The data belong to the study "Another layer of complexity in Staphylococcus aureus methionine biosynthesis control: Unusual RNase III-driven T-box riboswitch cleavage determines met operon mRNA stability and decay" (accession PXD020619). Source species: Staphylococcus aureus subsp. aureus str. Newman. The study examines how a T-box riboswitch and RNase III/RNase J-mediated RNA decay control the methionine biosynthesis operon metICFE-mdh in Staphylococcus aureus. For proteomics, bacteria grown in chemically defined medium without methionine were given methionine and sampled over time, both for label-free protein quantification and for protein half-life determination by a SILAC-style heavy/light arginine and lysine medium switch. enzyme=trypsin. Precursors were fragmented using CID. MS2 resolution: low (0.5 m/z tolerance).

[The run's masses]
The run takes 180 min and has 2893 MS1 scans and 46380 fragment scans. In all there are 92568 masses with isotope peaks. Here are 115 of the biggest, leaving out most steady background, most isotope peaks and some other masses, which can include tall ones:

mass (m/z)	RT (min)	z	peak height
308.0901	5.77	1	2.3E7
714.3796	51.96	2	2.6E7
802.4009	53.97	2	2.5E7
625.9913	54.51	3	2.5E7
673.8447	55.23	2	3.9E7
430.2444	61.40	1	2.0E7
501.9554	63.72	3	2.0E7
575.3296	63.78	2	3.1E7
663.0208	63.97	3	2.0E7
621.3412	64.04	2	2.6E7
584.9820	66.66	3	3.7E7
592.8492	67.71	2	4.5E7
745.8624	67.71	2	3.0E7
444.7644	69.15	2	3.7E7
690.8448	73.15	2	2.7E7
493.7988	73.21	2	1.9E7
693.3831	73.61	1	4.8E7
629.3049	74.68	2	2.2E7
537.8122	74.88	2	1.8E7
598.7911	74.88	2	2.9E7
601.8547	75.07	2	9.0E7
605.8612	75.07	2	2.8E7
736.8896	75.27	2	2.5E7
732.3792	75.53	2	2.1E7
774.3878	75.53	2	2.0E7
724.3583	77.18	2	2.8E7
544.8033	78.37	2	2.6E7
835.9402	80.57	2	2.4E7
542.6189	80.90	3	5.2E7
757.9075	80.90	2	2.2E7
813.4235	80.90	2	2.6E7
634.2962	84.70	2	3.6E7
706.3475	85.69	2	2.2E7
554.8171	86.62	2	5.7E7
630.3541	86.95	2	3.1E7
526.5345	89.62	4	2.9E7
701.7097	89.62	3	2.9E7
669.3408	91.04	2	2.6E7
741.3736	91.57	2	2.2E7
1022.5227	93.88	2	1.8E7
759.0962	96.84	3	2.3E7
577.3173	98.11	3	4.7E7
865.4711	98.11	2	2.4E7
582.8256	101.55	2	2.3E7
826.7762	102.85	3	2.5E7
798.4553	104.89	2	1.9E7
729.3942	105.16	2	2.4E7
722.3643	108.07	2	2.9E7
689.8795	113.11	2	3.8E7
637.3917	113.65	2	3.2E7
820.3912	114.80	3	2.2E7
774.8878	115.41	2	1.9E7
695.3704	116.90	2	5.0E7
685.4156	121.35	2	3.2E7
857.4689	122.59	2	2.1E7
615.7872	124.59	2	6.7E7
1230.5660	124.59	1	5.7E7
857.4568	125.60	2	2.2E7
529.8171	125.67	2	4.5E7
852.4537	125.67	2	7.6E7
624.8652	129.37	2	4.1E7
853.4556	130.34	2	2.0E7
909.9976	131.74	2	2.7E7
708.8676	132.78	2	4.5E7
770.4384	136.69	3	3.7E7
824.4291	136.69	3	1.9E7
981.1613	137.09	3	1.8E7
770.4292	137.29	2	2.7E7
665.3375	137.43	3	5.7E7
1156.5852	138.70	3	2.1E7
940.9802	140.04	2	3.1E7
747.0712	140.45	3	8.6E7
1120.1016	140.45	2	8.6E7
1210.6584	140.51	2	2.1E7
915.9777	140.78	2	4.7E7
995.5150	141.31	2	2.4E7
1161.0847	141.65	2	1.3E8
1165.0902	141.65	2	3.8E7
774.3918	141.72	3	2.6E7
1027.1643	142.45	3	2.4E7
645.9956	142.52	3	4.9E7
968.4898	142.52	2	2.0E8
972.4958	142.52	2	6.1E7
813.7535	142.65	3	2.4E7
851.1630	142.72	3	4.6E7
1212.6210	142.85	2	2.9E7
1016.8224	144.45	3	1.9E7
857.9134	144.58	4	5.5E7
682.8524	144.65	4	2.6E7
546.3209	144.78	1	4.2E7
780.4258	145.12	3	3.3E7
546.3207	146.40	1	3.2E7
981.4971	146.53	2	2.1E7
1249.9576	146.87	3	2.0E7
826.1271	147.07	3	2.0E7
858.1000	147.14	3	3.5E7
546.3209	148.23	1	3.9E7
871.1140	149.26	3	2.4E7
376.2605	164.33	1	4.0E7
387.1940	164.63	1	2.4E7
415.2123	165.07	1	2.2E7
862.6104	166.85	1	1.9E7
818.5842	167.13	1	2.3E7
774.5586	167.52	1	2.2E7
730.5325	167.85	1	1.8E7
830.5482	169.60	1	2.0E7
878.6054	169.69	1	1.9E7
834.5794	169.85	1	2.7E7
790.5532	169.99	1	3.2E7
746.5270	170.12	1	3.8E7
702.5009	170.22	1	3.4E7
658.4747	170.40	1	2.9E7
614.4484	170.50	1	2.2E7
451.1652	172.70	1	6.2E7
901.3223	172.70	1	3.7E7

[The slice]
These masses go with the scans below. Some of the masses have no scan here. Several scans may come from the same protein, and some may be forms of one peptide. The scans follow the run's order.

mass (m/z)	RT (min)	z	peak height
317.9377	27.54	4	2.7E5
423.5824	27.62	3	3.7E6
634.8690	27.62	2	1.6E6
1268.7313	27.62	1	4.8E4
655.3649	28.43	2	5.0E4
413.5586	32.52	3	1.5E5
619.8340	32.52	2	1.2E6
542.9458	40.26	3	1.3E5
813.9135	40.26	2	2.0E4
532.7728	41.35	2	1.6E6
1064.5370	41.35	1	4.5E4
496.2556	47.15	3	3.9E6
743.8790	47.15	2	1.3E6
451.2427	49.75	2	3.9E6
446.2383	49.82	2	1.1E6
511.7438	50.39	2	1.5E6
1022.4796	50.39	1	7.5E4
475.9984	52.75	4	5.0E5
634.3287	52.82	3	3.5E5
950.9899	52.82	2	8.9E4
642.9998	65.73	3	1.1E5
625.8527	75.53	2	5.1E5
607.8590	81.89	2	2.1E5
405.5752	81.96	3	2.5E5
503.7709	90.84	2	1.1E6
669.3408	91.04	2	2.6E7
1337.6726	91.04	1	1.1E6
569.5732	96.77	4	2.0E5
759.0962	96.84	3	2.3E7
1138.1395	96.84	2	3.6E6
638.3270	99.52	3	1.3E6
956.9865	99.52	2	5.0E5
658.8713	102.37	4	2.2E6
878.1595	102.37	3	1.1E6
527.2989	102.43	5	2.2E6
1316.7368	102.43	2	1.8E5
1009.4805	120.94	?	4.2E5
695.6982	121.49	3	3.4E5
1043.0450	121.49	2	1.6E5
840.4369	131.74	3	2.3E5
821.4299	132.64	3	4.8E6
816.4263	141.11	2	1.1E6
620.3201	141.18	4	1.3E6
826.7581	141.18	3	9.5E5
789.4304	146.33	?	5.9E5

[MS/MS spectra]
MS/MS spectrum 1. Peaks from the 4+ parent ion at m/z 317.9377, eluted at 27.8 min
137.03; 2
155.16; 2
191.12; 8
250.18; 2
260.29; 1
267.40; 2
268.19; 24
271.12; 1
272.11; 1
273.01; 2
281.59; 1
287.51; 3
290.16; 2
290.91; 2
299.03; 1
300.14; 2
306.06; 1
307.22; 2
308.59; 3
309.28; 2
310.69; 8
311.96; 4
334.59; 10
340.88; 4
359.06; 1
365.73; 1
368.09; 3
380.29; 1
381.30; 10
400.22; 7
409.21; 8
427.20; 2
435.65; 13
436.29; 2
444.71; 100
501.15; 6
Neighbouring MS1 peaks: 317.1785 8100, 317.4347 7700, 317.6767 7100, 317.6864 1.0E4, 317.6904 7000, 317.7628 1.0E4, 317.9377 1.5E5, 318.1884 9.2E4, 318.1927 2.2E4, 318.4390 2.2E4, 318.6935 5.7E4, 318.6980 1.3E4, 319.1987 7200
Annotated peaks: y3 2+ at 191.12 | y2 at 268.19 | b10 3+ at 334.59 | y3 at 381.30 | b8-H2O 2+ at 400.22 | b8 2+ at 409.21 | b9-H2O 2+ at 435.65 | b9 2+ at 444.71
Proposed peptide: GNK(+8.01)DHVASALIK(+8.01) - secure, 99%
From: 5-methyltetrahydropteroyltriglutamate--homocysteine methyltransferase (metE, A6QE38)

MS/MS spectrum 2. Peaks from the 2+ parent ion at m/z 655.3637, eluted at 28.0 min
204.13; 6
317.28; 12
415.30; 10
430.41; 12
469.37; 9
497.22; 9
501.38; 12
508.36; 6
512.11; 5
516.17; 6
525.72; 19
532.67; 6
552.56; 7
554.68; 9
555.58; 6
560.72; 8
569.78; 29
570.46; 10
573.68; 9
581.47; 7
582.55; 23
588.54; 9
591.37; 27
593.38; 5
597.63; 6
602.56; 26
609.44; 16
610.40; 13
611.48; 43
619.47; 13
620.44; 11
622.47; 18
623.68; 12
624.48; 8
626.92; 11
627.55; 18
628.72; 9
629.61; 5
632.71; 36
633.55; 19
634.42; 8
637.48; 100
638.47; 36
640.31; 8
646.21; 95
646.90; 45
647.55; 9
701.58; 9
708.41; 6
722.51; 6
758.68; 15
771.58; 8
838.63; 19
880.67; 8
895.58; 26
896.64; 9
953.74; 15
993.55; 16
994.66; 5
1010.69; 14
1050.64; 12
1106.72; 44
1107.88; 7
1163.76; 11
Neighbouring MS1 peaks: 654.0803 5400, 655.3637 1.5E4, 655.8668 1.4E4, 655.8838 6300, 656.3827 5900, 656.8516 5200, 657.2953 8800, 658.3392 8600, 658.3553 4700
Annotated peaks: none made
Proposed peptide: no confident match

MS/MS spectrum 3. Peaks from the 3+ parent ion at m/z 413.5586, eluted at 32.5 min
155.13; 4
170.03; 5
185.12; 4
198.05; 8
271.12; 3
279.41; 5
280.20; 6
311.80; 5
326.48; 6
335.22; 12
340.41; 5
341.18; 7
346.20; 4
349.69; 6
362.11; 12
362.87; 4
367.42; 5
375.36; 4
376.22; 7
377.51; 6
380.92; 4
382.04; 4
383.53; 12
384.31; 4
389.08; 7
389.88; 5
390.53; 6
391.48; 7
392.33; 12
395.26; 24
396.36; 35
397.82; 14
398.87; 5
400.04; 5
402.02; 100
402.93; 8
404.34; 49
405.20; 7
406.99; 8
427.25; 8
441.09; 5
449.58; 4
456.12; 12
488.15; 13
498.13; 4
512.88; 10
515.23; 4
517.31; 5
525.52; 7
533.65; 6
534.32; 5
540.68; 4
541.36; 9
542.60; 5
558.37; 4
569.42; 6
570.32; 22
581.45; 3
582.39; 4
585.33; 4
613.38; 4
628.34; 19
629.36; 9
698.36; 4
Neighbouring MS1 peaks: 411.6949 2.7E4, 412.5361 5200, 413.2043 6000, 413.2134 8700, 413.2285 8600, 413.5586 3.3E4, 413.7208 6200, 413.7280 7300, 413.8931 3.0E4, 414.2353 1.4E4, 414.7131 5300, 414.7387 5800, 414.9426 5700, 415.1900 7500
Annotated peaks: y1 at 155.13 | b2 at 280.20 | b5 2+ at 335.22 | y3 at 341.18 | y6 2+ at 349.69 | b6 2+ at 392.33 | y7-H2O 2+ at 397.82 | b3 at 427.25 | y4 at 456.12 | b4 at 541.36 | y5 at 570.32 | y6 at 698.36
Proposed peptide: R(+10.01)LFNQNDSVK(+8.01) - secure, 99%
From: 5-methyltetrahydropteroyltriglutamate--homocysteine methyltransferase (metE, A6QE38)

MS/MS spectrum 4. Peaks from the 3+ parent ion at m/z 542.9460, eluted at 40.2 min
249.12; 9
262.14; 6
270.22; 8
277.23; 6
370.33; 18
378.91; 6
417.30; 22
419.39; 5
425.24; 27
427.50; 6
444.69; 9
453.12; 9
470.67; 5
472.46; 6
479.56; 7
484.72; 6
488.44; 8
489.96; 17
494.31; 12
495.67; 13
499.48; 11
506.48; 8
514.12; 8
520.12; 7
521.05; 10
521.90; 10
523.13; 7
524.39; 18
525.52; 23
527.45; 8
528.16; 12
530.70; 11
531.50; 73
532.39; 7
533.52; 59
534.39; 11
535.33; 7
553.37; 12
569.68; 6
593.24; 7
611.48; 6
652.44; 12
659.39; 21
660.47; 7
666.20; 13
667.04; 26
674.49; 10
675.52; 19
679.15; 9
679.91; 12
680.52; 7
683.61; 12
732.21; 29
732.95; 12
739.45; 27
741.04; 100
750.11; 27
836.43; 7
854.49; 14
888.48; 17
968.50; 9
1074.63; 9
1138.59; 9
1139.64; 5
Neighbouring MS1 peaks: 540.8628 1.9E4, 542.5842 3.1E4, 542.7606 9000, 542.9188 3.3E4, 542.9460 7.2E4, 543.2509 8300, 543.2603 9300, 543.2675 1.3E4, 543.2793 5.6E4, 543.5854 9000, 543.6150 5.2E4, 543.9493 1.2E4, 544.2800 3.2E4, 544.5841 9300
Annotated peaks: y2 at 262.14 | b2 at 270.22 | y4 2+ at 277.23 | y6 2+ at 370.33 | b3 at 417.30 | y3 at 425.24 | b7 2+ at 444.69 | y8 2+ at 484.72 | b8 2+ at 488.44 | b4 at 531.50 | b4 13C at 532.39 | y4 at 553.37 | y5 at 652.44 | b5 at 659.39 | b5 13C at 660.47 | b11-H2O 2+ at 674.49 | b11 2+ at 683.61 | y6 at 739.45 | b12 2+ at 741.04 | y7-H2O at 836.43 | y7 at 854.49 | b7 at 888.48 | y8 at 968.50 | b9 at 1074.63
Proposed peptide: RLFNQNDSVKYDK - secure, 99%
From: 5-methyltetrahydropteroyltriglutamate--homocysteine methyltransferase (metE, A6QE38)

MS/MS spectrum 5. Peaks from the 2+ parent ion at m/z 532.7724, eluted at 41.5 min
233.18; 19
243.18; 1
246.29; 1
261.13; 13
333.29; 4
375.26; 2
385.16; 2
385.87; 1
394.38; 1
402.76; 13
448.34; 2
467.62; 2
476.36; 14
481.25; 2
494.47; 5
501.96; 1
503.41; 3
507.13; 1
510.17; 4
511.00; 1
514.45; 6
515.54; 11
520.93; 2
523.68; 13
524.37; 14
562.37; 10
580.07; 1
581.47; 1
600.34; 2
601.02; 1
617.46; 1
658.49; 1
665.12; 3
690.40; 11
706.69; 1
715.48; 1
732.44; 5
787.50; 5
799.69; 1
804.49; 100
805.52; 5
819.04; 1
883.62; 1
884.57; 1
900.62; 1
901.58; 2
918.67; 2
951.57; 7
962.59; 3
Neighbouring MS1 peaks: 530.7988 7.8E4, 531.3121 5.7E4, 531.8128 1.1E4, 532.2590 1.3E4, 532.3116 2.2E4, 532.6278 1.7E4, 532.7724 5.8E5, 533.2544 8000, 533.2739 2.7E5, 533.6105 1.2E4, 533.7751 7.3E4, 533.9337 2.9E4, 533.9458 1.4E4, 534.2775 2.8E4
Annotated peaks: a2 at 233.18 | b2 at 261.13 | y3 at 333.29 | b3 at 375.26 | y7 2+ at 402.76 | y4 at 448.34 | y8 2+ at 476.36 | b4 at 503.41 | p-H2O 2+ at 523.68 | y5 at 562.37 | y6 at 690.40 | b6 at 732.44 | y7-NH3 at 787.50 | y7 at 804.49 | y7 13C at 805.52 | y8 at 951.57
Proposed peptide: LFNQNDSVK - secure, 99%
From: 5-methyltetrahydropteroyltriglutamate--homocysteine methyltransferase (metE, A6QE38)

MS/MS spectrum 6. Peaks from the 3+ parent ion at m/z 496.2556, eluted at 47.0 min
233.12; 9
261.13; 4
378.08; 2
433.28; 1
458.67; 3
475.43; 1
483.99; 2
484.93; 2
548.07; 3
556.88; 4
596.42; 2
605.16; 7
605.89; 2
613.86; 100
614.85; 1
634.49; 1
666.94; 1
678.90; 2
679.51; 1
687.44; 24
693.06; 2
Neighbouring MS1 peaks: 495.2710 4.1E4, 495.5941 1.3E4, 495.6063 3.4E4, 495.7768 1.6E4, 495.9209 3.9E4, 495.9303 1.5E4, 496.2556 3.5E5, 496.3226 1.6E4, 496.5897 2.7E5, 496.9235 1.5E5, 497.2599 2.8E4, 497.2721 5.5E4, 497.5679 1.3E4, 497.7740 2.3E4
Compared with scan 5, the neutral mass is about 422.21 Da heavier. Shared peaks include scan 5's b2. Shifted by that mass, divided by the ion's charge: that scan's y7 2+ to 613.86 (y10 2+ here), y8 2+ to 687.44 (y11 2+ here).
Annotated peaks: a2 at 233.12 | b2 at 261.13 | y11 3+ at 458.67 | y9-H2O 2+ at 548.07 | y9 2+ at 556.88 | y10 2+ at 613.86 | y11 2+ at 687.44
Proposed peptide: LFNQNDSVK(+8.01)YDK(+8.01) - secure, 99%
From: 5-methyltetrahydropteroyltriglutamate--homocysteine methyltransferase (metE, A6QE38)

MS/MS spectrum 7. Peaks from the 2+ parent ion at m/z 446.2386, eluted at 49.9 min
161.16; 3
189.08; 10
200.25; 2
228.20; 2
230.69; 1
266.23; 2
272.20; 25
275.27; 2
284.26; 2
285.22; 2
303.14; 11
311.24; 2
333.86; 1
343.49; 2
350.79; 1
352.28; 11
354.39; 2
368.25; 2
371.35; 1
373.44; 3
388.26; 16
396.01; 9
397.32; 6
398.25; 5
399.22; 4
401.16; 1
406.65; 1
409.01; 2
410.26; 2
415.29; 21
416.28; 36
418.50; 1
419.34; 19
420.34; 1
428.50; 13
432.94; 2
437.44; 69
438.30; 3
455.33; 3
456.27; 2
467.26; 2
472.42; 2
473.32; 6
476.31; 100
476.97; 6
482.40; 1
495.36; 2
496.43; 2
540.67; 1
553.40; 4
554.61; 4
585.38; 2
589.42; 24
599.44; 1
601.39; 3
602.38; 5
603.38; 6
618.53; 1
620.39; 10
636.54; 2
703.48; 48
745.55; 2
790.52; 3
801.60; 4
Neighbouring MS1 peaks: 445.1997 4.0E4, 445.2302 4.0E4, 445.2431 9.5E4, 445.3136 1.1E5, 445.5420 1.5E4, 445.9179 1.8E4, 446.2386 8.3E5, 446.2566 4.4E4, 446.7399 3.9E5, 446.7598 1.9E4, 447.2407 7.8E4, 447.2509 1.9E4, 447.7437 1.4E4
Annotated peaks: a2 at 161.16 | b2 at 189.08 | y2 at 272.20 | b3 at 303.14 | y6 2+ at 352.28 | a4 at 388.26 | y7 2+ at 396.01 | b4 at 416.28 | y3 at 419.34 | y3 13C at 420.34 | p-H2O 2+ at 437.44 | b5-H2O at 455.33 | b5 at 473.32 | y4 at 476.31 | y5 at 589.42 | b6-H2O at 602.38 | b6-NH3 at 603.38 | b6 at 620.39 | y6 at 703.48 | y7 at 790.52
Proposed peptide: TSNLGFPR - secure, 99%
From: 5-methyltetrahydropteroyltriglutamate--homocysteine methyltransferase (metE, A6QE38)

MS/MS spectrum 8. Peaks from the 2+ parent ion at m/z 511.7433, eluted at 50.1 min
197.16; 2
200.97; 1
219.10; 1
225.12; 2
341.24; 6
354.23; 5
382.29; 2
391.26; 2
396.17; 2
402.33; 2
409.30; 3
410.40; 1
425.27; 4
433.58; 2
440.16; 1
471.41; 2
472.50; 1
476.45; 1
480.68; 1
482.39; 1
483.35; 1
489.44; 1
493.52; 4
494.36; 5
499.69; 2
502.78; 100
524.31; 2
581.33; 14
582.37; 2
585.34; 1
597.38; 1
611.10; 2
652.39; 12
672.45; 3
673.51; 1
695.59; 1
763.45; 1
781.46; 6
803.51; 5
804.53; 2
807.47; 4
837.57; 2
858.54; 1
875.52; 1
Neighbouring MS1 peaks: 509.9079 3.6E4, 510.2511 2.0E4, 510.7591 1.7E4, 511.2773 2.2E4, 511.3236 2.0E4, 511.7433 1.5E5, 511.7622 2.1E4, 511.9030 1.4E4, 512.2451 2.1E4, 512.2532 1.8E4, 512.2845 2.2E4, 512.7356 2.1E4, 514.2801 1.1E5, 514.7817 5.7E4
Annotated peaks: b2-NH3 at 225.12 | b3-NH3 at 354.23 | y3 at 409.30 | y3 13C at 410.40 | b4-NH3 at 425.27 | a5 at 471.41 | p-H2O 2+ at 502.78 | y4 at 524.31 | y5 at 581.33 | y5 13C at 582.37 | y6 at 652.39 | y7 at 781.46
Proposed peptide: QIEAGDFDK - secure, 99%
From: 5-methyltetrahydropteroyltriglutamate--homocysteine methyltransferase (metE, A6QE38)

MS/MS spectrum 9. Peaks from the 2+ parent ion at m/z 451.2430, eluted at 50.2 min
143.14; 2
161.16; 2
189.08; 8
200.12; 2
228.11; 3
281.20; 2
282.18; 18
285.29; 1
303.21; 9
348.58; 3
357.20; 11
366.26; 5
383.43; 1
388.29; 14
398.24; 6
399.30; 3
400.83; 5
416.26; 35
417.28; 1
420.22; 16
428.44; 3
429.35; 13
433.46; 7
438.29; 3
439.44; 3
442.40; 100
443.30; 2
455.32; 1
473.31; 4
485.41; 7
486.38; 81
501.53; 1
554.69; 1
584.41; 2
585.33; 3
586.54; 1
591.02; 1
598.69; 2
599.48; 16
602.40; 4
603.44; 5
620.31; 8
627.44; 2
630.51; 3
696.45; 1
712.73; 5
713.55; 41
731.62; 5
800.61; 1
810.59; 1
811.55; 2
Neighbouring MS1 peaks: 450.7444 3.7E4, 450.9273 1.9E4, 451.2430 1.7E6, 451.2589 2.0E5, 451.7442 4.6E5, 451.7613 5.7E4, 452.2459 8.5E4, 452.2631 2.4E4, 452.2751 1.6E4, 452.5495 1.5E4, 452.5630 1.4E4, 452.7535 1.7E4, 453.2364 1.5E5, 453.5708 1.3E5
Against scan 7, this peptide measures about 10.01 Da heavier. Recurring here: scan 7's b2, b3, b4, b5 and b6. Moved by the same mass: scan 7's y2 to 282.18, y3 to 429.35, y4 to 486.38, y5 to 599.48, y6 to 713.55.
Annotated peaks: a2 at 161.16 | b2 at 189.08 | y2 at 282.18 | b3 at 303.21 | y6 2+ at 357.20 | a4 at 388.29 | b4-H2O at 398.24 | y7 2+ at 400.83 | b4 at 416.26 | b4 13C at 417.28 | y3 at 429.35 | p-H2O 2+ at 442.40 | b5 at 473.31 | y4 at 486.38 | y5 at 599.48 | b6-H2O at 602.40 | b6-NH3 at 603.44 | b6 at 620.31 | y6 at 713.55
Proposed peptide: TSNLGFPR(+10.01) - secure, 99%
From: 5-methyltetrahydropteroyltriglutamate--homocysteine methyltransferase (metE, A6QE38)

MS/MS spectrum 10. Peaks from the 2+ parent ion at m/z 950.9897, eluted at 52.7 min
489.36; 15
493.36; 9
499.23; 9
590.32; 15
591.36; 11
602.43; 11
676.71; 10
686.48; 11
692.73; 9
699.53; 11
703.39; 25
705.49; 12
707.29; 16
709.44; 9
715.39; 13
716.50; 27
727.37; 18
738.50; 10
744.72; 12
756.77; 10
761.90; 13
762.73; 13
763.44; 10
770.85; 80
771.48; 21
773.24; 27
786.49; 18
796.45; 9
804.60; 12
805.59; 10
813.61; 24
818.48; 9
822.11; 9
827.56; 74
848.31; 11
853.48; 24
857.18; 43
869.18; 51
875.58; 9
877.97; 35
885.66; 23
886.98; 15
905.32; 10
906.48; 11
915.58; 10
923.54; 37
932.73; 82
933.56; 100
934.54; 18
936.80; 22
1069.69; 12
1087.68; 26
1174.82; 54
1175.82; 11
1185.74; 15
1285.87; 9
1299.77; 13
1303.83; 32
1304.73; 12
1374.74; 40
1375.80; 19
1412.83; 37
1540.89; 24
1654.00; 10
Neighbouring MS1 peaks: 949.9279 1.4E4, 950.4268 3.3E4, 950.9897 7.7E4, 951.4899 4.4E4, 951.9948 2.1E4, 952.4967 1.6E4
Annotated peaks: y4 at 489.36 | a6 at 499.23 | y5 at 602.43 | a8 or y6-NH3 at 699.53 | b8-H2O at 709.44 | y6 at 716.50 | b8 at 727.37 | y13 2+ at 744.72 | b15 2+ at 770.85 | y14 2+ at 773.24 | b9-H2O at 796.45 | b16 2+ at 827.56 | y7 at 853.48 | y16 2+ at 857.18 | b17 2+ at 877.97 | y17 2+ at 885.66 | b10-H2O or y8-NH3 at 933.56 | y9-H2O at 1069.69 | y9 at 1087.68 | y10 at 1174.82 | y10 13C at 1175.82 | b12 at 1185.74 | y11-H2O at 1285.87 | b13 at 1299.77 | y11 at 1303.83 | y11 13C at 1304.73 | y12 at 1374.74 | y12 13C at 1375.80 | b14 at 1412.83 | b15 at 1540.89 | b16 at 1654.00
Proposed peptide: MGPAGLAESHPHNIQITK - secure, 99%
From: Inosine-5'-monophosphate dehydrogenase (guaB, P65169)

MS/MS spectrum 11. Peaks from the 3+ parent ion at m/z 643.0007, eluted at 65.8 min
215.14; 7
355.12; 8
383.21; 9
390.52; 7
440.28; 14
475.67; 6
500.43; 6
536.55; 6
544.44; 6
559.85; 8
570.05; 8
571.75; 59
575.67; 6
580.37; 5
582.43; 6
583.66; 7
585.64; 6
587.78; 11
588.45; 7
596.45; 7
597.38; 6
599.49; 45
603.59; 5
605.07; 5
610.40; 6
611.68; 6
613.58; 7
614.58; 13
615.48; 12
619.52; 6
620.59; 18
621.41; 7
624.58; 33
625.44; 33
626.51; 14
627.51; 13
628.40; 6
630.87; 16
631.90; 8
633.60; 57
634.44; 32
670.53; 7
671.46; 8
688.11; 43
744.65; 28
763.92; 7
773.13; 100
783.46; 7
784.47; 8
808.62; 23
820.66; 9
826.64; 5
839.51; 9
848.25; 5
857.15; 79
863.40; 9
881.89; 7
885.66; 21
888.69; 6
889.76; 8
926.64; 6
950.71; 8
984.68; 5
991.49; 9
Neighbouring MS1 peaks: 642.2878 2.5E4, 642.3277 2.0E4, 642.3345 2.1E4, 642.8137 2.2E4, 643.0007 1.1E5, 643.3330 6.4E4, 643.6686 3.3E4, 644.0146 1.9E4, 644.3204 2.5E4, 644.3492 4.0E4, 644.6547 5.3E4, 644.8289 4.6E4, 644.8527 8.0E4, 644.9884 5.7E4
Relative to scan 10, the neutral mass is about 26.02 Da heavier. The peaks in common include scan 10's y13 2+, y14 2+, y16 2+ and y17 2+.
Annotated peaks: b2 at 215.14 | b4 at 383.21 | b5 at 440.28 | y9 2+ at 544.44 | y16 3+ at 571.75 | y10 2+ at 587.78 | b7 at 624.58 | y12 2+ at 688.11 | y13 2+ at 744.65 | y14 2+ at 773.13 | y15 2+ at 808.62 | y16 2+ at 857.15 | y17 2+ at 885.66 | y8 at 950.71
Proposed peptide: (+26.02)-MGPAGLAESHPHNIQITK - probable, 85%
From: Inosine-5'-monophosphate dehydrogenase (guaB, P65169)

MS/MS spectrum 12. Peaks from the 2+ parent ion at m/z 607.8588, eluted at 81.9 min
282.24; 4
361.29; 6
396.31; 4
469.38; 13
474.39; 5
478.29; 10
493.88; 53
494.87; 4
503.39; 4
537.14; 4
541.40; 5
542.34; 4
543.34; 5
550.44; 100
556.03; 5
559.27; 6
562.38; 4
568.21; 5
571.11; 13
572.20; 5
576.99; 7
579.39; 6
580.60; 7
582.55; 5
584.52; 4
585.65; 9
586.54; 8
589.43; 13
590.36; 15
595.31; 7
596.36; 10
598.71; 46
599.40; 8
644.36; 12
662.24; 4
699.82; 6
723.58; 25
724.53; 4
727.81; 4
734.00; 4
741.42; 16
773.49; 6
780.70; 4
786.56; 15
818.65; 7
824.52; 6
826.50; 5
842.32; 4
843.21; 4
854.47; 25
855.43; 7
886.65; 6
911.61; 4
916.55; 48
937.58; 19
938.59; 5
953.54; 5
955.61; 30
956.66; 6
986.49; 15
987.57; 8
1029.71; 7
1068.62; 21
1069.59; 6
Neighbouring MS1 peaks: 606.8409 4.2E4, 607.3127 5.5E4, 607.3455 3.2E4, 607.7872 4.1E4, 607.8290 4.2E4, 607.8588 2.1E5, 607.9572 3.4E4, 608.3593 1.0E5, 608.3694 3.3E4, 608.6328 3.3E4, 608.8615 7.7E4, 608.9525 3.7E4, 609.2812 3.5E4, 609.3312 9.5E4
Annotated peaks: y3 at 361.29 | y4 at 474.39 | b9 2+ at 478.29 | a5 at 543.34 | y10 2+ at 550.44 | p-H2O 2+ at 598.71 | y6 at 644.36 | b7 at 741.42 | y7 at 773.49 | a8 at 826.50 | b8 at 854.47 | b8 13C at 855.43 | y8 at 886.65 | b9-H2O at 937.58 | b9 at 955.61 | b9 13C at 956.66 | b10 at 1068.62 | b10 13C at 1069.59
Proposed peptide: DGRLEGLITIK - secure, 99%
From: Inosine-5'-monophosphate dehydrogenase (guaB, P65169)

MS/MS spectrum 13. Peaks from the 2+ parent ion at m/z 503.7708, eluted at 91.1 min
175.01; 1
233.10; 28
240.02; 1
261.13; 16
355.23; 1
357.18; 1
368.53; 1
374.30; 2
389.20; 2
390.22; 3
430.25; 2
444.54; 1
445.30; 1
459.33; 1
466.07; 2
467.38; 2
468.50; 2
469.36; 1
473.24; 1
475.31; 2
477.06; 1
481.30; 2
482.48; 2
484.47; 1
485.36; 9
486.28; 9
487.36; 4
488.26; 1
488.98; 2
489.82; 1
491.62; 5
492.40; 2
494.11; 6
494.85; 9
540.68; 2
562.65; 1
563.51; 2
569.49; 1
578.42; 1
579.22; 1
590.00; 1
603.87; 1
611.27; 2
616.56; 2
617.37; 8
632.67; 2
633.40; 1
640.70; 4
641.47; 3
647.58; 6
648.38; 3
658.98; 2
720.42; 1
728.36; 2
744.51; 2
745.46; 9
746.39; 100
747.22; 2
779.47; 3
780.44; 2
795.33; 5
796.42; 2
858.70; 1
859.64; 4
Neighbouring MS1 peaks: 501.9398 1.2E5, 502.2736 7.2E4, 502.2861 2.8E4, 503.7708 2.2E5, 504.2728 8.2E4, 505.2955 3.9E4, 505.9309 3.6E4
Annotated peaks: a2 at 233.10 | b2 at 261.13 | b3 at 390.22 | y4-NH3 at 485.36 | p-H2O 2+ at 494.85 | y5 at 617.37 | y6 at 746.39 | y6 13C at 747.22
Proposed peptide: FIEDFSIK(+8.01) - probable, 95%
From: Inosine-5'-monophosphate dehydrogenase (guaB, P65169)

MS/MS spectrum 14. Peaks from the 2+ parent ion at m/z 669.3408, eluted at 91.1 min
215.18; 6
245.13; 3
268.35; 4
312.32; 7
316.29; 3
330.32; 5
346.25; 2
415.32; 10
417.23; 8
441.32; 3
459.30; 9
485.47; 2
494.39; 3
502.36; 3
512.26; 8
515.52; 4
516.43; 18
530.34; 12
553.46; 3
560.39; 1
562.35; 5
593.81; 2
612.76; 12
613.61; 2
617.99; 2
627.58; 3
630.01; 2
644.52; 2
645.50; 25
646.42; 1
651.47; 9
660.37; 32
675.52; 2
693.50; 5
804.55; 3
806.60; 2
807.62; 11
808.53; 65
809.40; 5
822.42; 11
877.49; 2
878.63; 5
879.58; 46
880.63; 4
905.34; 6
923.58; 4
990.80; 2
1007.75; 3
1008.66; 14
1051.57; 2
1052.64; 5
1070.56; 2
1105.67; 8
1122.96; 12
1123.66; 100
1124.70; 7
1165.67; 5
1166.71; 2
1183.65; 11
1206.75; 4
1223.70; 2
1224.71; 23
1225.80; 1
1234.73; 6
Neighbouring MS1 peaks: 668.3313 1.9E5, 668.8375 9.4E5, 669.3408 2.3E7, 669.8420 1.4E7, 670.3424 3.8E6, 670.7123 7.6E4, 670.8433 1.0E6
Annotated peaks: b2 at 215.18 | y2 at 268.35 | b3-H2O at 312.32 | b3 at 330.32 | y3 at 415.32 | b4-H2O at 441.32 | b4 at 459.30 | a5 at 502.36 | b5-H2O at 512.26 | y4 at 516.43 | b5 at 530.34 | y9 2+ at 562.35 | y10 2+ at 612.76 | y5-H2O at 627.58 | y5 at 645.50 | y5 13C at 646.42 | p-H2O 2+ at 660.37 | b6-H2O at 675.52 | b6 at 693.50 | b7-H2O at 804.55 | y6 at 808.53 | y6 13C at 809.40 | b7 at 822.42 | y7 at 879.58 | y7 13C at 880.63 | b8 at 923.58 | y8 at 1008.66 | b9-H2O at 1052.64 | b9 at 1070.56 | y9-H2O at 1105.67 | y9 at 1123.66 | y9 13C at 1124.70 | b10-H2O at 1165.67 | b10-H2O 13C at 1166.71 | b10 at 1183.65 | y10-H2O at 1206.75 | y10 at 1224.71 | y10 13C at 1225.80
Proposed peptide: ITDEAYETFLK(+8.01) - secure, 99%
From: 5-methyltetrahydropteroyltriglutamate--homocysteine methyltransferase (metE, A6QE38)

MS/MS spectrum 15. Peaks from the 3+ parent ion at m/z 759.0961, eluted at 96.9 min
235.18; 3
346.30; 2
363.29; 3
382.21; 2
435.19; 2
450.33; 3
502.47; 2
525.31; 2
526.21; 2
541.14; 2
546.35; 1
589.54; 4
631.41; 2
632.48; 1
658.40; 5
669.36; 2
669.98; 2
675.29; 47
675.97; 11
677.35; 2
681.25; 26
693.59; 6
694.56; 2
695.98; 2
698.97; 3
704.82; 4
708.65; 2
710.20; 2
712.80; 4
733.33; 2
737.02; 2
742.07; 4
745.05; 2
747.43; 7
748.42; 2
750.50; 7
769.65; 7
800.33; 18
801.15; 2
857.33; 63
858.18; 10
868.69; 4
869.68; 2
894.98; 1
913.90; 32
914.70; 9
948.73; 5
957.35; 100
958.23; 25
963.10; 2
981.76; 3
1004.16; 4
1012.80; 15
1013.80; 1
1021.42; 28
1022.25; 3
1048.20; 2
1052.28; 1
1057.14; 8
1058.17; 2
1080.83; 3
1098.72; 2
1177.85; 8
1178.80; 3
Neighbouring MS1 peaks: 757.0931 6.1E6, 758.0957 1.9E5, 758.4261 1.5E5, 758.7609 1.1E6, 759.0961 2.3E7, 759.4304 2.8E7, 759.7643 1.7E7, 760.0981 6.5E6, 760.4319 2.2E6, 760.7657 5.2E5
Annotated peaks: b2 at 235.18 | b3 at 363.29 | b4 at 450.33 | b6 at 677.35 | y19 3+ at 681.25 | y13 2+ at 693.59 | y14 2+ at 750.50 | y7 at 769.65 | y15 2+ at 800.33 | y16 2+ at 857.33 | y8 at 868.69 | y8 13C at 869.68 | y17 2+ at 913.90 | y18 2+ at 957.35 | y9 at 981.76 | y19 2+ at 1021.42 | y10 at 1080.83 | y11 at 1177.85 | y11 13C at 1178.80
Proposed peptide: YAQSLNVNAHPVIVGPITFVK(+8.01) - secure, 99%
From: 5-methyltetrahydropteroyltriglutamate--homocysteine methyltransferase (metE, A6QE38)

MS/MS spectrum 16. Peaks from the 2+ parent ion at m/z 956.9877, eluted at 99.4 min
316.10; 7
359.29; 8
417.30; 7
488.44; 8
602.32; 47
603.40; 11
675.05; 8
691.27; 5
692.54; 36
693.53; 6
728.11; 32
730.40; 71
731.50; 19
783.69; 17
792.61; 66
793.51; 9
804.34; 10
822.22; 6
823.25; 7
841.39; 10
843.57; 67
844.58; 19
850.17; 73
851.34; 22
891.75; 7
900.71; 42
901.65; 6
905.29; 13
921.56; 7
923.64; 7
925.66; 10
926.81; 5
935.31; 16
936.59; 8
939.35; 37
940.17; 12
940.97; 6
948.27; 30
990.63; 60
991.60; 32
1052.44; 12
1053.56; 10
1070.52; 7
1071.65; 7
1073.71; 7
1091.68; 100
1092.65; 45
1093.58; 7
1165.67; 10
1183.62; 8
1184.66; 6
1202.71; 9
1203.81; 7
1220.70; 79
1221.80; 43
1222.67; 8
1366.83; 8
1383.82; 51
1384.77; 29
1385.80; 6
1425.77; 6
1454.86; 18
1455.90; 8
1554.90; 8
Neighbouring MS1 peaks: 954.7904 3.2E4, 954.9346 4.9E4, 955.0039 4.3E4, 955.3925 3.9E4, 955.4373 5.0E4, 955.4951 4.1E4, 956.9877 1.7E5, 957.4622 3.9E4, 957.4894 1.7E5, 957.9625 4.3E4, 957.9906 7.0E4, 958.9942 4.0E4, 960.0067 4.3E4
Against scan 14, the neutral mass is about 575.29 Da heavier. The peaks in common include scan 14's b8, b9 and b10. Moved by the same mass: scan 14's y2 to 843.57 (y7 here), y3 to 990.63 (y8 here), y4 to 1091.68 (y9 here), y5 to 1220.70 (y10 here), y6 to 1383.82 (y11 here).
Annotated peaks: y3 at 359.29 | y4 at 488.44 | y5 at 602.32 | y5 13C at 603.40 | y11 2+ at 692.54 | y12 2+ at 728.11 | y6 at 730.40 | y6 13C at 731.50 | y13-H2O 2+ at 783.69 | y13 2+ at 792.61 | b7-H2O at 804.34 | y7 at 843.57 | y7 13C at 844.58 | y14 2+ at 850.17 | y15 2+ at 900.71 | b8 at 923.64 | p-H2O 2+ at 948.27 | y8 at 990.63 | y8 13C at 991.60 | b9-H2O at 1052.44 | b9-H2O 13C at 1053.56 | b9 at 1070.52 | y9-H2O at 1073.71 | y9 at 1091.68 | y9 13C at 1092.65 | b10-H2O at 1165.67 | b10 at 1183.62 | b10 13C at 1184.66 | y10-H2O at 1202.71 | y10-H2O 13C at 1203.81 | y10 at 1220.70 | y10 13C at 1221.80 | y11-NH3 at 1366.83 | y11 at 1383.82 | y11 13C at 1384.77 | b12 at 1425.77 | y12 at 1454.86 | y12 13C at 1455.90 | b13 at 1554.90
Proposed peptide: ITDEAYETFLKNEIAR - secure, 99%
From: 5-methyltetrahydropteroyltriglutamate--homocysteine methyltransferase (metE, A6QE38)

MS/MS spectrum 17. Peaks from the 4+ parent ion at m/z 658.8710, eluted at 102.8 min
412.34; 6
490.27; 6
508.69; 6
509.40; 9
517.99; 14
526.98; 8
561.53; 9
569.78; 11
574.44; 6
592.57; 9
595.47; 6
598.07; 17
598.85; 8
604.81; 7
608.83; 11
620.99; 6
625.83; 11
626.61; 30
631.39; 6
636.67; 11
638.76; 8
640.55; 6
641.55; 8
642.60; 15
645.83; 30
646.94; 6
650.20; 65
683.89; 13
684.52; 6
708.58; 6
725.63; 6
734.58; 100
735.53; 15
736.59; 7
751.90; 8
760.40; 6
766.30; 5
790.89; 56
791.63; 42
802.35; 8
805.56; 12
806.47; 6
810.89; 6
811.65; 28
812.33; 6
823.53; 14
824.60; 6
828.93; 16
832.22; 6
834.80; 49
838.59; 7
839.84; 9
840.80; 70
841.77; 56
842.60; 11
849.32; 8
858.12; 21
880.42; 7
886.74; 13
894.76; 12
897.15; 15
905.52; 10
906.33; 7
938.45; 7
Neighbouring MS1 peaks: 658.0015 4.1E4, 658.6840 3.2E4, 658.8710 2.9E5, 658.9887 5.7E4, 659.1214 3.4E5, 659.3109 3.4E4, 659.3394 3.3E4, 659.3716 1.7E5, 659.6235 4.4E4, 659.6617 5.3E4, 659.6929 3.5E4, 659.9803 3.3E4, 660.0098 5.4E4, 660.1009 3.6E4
Annotated peaks: y4 at 509.40 | b9 2+ at 526.98 | b5 at 595.47 | y10 2+ at 626.61 | y16 3+ at 642.60 | y11 2+ at 683.89 | y12 2+ at 734.58 | y13 2+ at 790.89 | y20 3+ at 811.65 | b7 at 823.53 | b7 13C at 824.60 | y21 3+ at 840.80 | y15 2+ at 905.52
Proposed peptide: ISK(+8.01)EELDQTLTDLHK(+8.01)ENLLLQK(+8.01) - secure, 99%
From: 5-methyltetrahydropteroyltriglutamate--homocysteine methyltransferase (metE, A6QE38)

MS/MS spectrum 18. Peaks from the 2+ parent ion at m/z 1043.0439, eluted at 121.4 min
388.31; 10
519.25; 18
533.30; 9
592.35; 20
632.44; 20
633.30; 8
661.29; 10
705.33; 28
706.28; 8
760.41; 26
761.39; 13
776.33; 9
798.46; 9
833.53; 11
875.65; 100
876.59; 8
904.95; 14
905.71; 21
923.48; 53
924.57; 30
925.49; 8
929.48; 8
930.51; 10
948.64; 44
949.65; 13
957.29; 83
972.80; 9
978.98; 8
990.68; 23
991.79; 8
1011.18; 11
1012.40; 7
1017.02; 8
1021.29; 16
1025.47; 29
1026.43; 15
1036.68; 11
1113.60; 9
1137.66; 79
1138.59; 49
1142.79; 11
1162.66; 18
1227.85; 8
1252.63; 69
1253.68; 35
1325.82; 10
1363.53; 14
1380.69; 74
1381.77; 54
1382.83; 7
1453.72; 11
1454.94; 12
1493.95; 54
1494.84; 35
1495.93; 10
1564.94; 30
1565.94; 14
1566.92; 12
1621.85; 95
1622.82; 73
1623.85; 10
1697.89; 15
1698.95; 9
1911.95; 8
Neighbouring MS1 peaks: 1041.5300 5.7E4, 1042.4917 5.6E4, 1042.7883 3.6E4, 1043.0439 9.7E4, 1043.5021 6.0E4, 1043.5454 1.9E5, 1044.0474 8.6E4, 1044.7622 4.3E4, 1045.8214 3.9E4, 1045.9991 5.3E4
Annotated peaks: y4 at 388.31 | y5 at 519.25 | b6 at 592.35 | y6 at 632.44 | y6 13C at 633.30 | b7 at 705.33 | b7 13C at 706.28 | y7 at 760.41 | y7 13C at 761.39 | b8 at 833.53 | y16 2+ at 875.65 | y8 at 923.48 | y8 13C at 924.57 | b9-H2O at 930.51 | b9 at 948.64 | b9 13C at 949.65 | y17 2+ at 957.29 | y9 at 1036.68 | y10 at 1137.66 | y10 13C at 1138.59 | b11 at 1162.66 | y11 at 1252.63 | y11 13C at 1253.68 | b12 at 1325.82 | y12 at 1380.69 | y12 13C at 1381.77 | b13 at 1453.72 | y13 at 1493.95 | y13 13C at 1494.84 | y14 at 1564.94 | y14 13C at 1565.94 | y15 at 1621.85 | y15 13C at 1622.82 | b15 at 1697.89 | b15 13C at 1698.95
Proposed peptide: TAYKGALQDTIYQLMGGVR - secure, 99%
From: Inosine-5'-monophosphate dehydrogenase (guaB, P65169)

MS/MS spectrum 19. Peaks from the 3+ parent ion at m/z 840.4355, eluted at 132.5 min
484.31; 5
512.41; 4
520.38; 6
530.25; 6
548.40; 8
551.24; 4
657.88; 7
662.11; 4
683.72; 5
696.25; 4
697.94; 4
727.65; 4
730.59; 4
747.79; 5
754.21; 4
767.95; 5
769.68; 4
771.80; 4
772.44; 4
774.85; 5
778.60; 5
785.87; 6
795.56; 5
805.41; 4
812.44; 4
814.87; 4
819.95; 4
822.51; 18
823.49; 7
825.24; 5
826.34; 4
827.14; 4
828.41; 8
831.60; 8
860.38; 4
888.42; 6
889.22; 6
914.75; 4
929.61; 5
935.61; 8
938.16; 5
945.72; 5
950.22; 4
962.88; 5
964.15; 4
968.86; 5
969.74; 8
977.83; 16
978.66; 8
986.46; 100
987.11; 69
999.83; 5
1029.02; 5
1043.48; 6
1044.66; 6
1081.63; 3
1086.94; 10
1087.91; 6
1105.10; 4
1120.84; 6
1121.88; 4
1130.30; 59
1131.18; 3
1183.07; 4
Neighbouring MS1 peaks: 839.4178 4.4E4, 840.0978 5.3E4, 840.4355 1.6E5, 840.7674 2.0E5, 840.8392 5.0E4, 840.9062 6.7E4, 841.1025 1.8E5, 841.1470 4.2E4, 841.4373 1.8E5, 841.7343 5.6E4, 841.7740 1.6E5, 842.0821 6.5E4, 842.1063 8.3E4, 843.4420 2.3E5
Annotated peaks: b5 at 548.40 | y14-H2O 2+ at 822.51 | y18-H2O 2+ or y18-NH3 2+ at 977.83 | y18 2+ at 986.46 | y20 2+ at 1086.94 | y21 2+ at 1130.30
Proposed peptide: FLSSLPVGGIGLDFVH(+57.02)DNGYNLK - uncertain, 50%; else FLSSLPVGGIGLD(+57.02)FVHDNGYNLK - outside chance, 10%; else FLSSLPVGGLGLD(+57.02)FVHDNGYNLK - outside chance, 10%
From: 5-methyltetrahydropteroyltriglutamate--homocysteine methyltransferase (metE, A6QE38), if the peptide is right

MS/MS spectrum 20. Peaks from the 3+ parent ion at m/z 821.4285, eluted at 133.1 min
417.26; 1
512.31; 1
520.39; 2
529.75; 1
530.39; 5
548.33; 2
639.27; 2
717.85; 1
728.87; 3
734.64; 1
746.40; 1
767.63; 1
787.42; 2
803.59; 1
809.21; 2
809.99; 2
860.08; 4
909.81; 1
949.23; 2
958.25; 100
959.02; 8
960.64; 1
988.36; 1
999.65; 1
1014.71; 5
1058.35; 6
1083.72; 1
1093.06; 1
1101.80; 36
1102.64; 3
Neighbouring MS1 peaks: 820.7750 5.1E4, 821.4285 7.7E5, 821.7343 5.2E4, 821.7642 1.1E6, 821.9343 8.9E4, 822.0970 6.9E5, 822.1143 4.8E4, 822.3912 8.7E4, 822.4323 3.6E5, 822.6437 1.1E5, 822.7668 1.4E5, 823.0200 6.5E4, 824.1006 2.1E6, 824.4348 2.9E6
Annotated peaks: b5 at 548.33 | y18 3+ at 639.27 | y16 2+ at 860.08 | y18 2+ at 958.25 | y19 2+ at 1014.71 | y20 2+ at 1058.35 | y21 2+ at 1101.80
Proposed peptide: FLSSLPVGGIGLDFVHDNGYNLK - uncertain, 45%; else FLSSLPVGGLGLDFVHDNGYNLK - uncertain, 45%
I/L variants: identical fragment masses.
From: 5-methyltetrahydropteroyltriglutamate--homocysteine methyltransferase (metE, A6QE38)

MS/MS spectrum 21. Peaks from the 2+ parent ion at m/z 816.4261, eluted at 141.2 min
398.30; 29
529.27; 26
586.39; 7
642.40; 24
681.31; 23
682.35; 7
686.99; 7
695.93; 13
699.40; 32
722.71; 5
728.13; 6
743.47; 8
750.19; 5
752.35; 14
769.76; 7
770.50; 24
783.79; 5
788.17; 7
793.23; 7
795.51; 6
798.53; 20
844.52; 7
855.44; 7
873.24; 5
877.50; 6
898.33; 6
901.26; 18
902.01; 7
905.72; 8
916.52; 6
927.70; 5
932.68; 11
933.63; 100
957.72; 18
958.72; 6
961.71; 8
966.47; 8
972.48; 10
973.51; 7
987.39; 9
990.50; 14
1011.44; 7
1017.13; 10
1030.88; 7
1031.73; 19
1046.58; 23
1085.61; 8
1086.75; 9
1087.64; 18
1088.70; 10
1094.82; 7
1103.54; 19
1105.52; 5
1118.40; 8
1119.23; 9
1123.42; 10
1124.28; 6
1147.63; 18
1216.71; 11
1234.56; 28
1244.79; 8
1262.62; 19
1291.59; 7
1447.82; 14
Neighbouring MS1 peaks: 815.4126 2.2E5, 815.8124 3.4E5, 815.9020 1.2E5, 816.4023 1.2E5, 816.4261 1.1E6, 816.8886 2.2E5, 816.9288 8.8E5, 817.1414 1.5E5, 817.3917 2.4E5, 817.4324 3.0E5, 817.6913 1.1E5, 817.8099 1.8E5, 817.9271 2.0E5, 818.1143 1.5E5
Annotated peaks: y4 at 398.30 | y5 at 529.27 | b6 at 586.39 | y6 at 642.40 | b7-H2O at 681.31 | y12 2+ at 695.93 | b7 at 699.40 | y13-H2O 2+ at 743.47 | y13 2+ or y7-H2O at 752.35 | y7 at 770.50 | y14 2+ at 788.17 | b8-H2O at 844.52 | y8-NH3 at 916.52 | y8 at 933.63 | b9-H2O at 972.48 | b9 at 990.50 | y9 at 1046.58 | b10-H2O at 1085.61 | b10 at 1103.54 | y10 at 1147.63 | b11-H2O at 1216.71 | b11 at 1234.56 | y11 at 1262.62 | b12 at 1291.59 | b14 at 1447.82
Proposed peptide: GALQDTIYQLMGGVR(+10.01) - secure, 99%
From: Inosine-5'-monophosphate dehydrogenase (guaB, P65169)

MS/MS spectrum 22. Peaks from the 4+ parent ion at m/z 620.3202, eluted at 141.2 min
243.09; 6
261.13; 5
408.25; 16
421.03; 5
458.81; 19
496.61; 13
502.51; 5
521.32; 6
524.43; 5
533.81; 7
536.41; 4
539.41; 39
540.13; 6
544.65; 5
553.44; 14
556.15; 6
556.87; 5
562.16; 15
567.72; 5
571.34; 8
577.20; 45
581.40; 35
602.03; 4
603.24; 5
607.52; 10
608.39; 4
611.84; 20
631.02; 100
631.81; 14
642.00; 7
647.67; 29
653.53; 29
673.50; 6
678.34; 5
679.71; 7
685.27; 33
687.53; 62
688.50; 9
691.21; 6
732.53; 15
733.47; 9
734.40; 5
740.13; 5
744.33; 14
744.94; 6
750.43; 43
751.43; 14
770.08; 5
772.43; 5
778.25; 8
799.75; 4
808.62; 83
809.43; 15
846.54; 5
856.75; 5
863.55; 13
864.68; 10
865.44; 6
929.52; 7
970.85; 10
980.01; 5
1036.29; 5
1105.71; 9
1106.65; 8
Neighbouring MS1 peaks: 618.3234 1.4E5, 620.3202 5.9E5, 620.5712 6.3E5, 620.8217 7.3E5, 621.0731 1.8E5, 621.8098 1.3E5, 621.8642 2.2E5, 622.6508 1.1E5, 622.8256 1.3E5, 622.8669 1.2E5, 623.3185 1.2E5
Annotated peaks: y3 at 408.25 | b8 2+ or b12 3+ at 458.81 | y8 2+ or b13 3+ at 496.61 | y4 at 521.32 | b9 2+ at 524.43 | b14 3+ at 539.41 | y9 2+ at 553.44 | b15 3+ at 577.20 | b10 2+ at 581.40 | b11 2+ at 631.02 | b17 3+ at 653.53 | b6-NH3 or b18-H2O 3+ at 685.27 | b12 2+ at 687.53 | y6-H2O or y19-H2O 3+ at 732.53 | b13 2+ at 744.33 | y6 at 750.43 | y6 13C at 751.43 | b20 3+ at 778.25 | b14 2+ at 808.62 | y7-NH3 at 846.54 | y7 at 863.55 | b18 2+ at 1036.29 | y9 at 1105.71 | y9 13C at 1106.65
Proposed peptide: HQIEGHDVMNVINQLQTLFNK - secure, 99%
From: Bacilliredoxin SAV1514 (SAV1514, Q99TX9)

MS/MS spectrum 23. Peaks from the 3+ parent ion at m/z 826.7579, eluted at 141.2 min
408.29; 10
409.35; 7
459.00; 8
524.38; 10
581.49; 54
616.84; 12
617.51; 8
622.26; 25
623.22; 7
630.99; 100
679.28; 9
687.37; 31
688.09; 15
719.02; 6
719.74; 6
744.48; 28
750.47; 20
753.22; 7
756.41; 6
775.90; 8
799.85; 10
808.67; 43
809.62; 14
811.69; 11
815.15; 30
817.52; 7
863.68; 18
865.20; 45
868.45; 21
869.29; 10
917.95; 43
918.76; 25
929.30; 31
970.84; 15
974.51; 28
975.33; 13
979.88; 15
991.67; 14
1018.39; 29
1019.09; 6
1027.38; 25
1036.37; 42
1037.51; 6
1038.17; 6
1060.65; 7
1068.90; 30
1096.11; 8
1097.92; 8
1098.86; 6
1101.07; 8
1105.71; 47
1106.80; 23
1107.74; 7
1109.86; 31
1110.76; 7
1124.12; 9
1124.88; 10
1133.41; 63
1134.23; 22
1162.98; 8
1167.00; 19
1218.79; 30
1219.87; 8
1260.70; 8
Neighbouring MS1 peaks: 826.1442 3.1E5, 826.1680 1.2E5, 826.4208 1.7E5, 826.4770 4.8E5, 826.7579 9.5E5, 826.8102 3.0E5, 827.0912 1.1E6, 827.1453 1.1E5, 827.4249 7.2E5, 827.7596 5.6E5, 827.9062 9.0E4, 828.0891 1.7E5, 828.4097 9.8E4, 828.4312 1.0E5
Same neutral mass as scan 22, at another charge and at about the same time. Shared peaks include scan 22's b12 2+, b13 2+, b14 2+, b18 2+, y3, y6, y7 and y9.
Annotated peaks: y3 at 408.29 | b8 2+ or b12 3+ at 459.00 | b9 2+ at 524.38 | b10 2+ at 581.49 | b11 2+ at 630.99 | b12 2+ at 687.37 | b13 2+ at 744.48 | y6 at 750.47 | b14 2+ at 808.67 | b7 at 817.52 | y7 at 863.68 | b15 2+ at 865.20 | b16 2+ at 929.30 | y8-NH3 at 974.51 | y8-NH3 13C at 975.33 | b17 2+ at 979.88 | y8 at 991.67 | b18 2+ at 1036.37 | y9 at 1105.71 | y9 13C at 1106.80 | b19 2+ at 1109.86 | b20 2+ at 1167.00 | y10 at 1218.79 | y10 13C at 1219.87 | b11 at 1260.70
Proposed peptide: HQIEGHDVMNVINQLQTLFNK - secure, 99%
From: Bacilliredoxin SAV1514 (SAV1514, Q99TX9)

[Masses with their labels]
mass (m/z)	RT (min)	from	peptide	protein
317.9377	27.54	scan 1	GNK(+8.01)DHVASALIK(+8.01)	metE
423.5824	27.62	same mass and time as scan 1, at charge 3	GNK(+8.01)DHVASALIK(+8.01)	metE
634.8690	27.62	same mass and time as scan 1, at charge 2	GNK(+8.01)DHVASALIK(+8.01)	metE
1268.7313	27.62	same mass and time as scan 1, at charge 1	GNK(+8.01)DHVASALIK(+8.01)	metE
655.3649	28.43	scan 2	unassigned	-
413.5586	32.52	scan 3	R(+10.01)LFNQNDSVK(+8.01)	metE
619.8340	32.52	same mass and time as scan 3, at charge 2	R(+10.01)LFNQNDSVK(+8.01)	metE
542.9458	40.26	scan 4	RLFNQNDSVKYDK	metE
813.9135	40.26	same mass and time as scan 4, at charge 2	RLFNQNDSVKYDK	metE
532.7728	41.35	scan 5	LFNQNDSVK	metE
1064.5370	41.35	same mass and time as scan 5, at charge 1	LFNQNDSVK	metE
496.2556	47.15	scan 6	LFNQNDSVK(+8.01)YDK(+8.01)	metE
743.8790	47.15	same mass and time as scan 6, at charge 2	LFNQNDSVK(+8.01)YDK(+8.01)	metE
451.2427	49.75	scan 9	TSNLGFPR(+10.01)	metE
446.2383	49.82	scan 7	TSNLGFPR	metE
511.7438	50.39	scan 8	QIEAGDFDK	metE
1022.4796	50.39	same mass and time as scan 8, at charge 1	QIEAGDFDK	metE
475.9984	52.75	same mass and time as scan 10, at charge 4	MGPAGLAESHPHNIQITK	guaB
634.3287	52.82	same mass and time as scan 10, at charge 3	MGPAGLAESHPHNIQITK	guaB
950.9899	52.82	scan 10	MGPAGLAESHPHNIQITK	guaB
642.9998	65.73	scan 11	(+26.02)-MGPAGLAESHPHNIQITK	guaB
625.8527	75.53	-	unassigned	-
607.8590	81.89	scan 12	DGRLEGLITIK	guaB
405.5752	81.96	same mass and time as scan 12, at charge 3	DGRLEGLITIK	guaB
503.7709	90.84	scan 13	FIEDFSIK(+8.01)	guaB
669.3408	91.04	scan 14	ITDEAYETFLK(+8.01)	metE
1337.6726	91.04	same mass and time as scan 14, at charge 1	ITDEAYETFLK(+8.01)	metE
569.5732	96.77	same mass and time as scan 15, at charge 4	YAQSLNVNAHPVIVGPITFVK(+8.01)	metE
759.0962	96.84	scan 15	YAQSLNVNAHPVIVGPITFVK(+8.01)	metE
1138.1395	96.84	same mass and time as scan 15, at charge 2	YAQSLNVNAHPVIVGPITFVK(+8.01)	metE
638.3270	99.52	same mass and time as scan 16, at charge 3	ITDEAYETFLKNEIAR	metE
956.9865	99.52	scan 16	ITDEAYETFLKNEIAR	metE
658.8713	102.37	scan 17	ISK(+8.01)EELDQTLTDLHK(+8.01)ENLLLQK(+8.01)	metE
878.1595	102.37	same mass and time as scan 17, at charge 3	ISK(+8.01)EELDQTLTDLHK(+8.01)ENLLLQK(+8.01)	metE
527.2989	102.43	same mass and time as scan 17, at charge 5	ISK(+8.01)EELDQTLTDLHK(+8.01)ENLLLQK(+8.01)	metE
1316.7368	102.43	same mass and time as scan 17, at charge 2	ISK(+8.01)EELDQTLTDLHK(+8.01)ENLLLQK(+8.01)	metE
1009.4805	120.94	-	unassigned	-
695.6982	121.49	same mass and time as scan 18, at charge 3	TAYKGALQDTIYQLMGGVR	guaB
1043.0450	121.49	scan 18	TAYKGALQDTIYQLMGGVR	guaB
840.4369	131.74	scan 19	FLSSLPVGGIGLDFVH(+57.02)DNGYNLK (uncertain)	metE, if the peptide is right
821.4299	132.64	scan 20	FLSSLPVGGIGLDFVHDNGYNLK (I or L uncertain)	metE
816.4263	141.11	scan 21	GALQDTIYQLMGGVR(+10.01)	guaB
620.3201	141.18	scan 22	HQIEGHDVMNVINQLQTLFNK	SAV1514
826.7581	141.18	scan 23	HQIEGHDVMNVINQLQTLFNK	SAV1514
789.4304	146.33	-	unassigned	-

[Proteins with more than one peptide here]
- Scans 1, 3, 4, 5, 6, 7, 8, 9, 14, 15, 16, 17 and 20: 12 peptides of 5-methyltetrahydropteroyltriglutamate--homocysteine methyltransferase (metE, A6QE38). These scans cover residues 6-13, 32-53, 101-112, 143-163, 246-277, 356-368 and 441-456 of its 742 residues. Scan 19 may belong here too.
- Scans 10, 11, 12, 13, 18 and 21: 5 peptides of Inosine-5'-monophosphate dehydrogenase (guaB, P65169). These scans cover residues 145-152, 191-201, 423-441 and 464-481 of its 488 residues.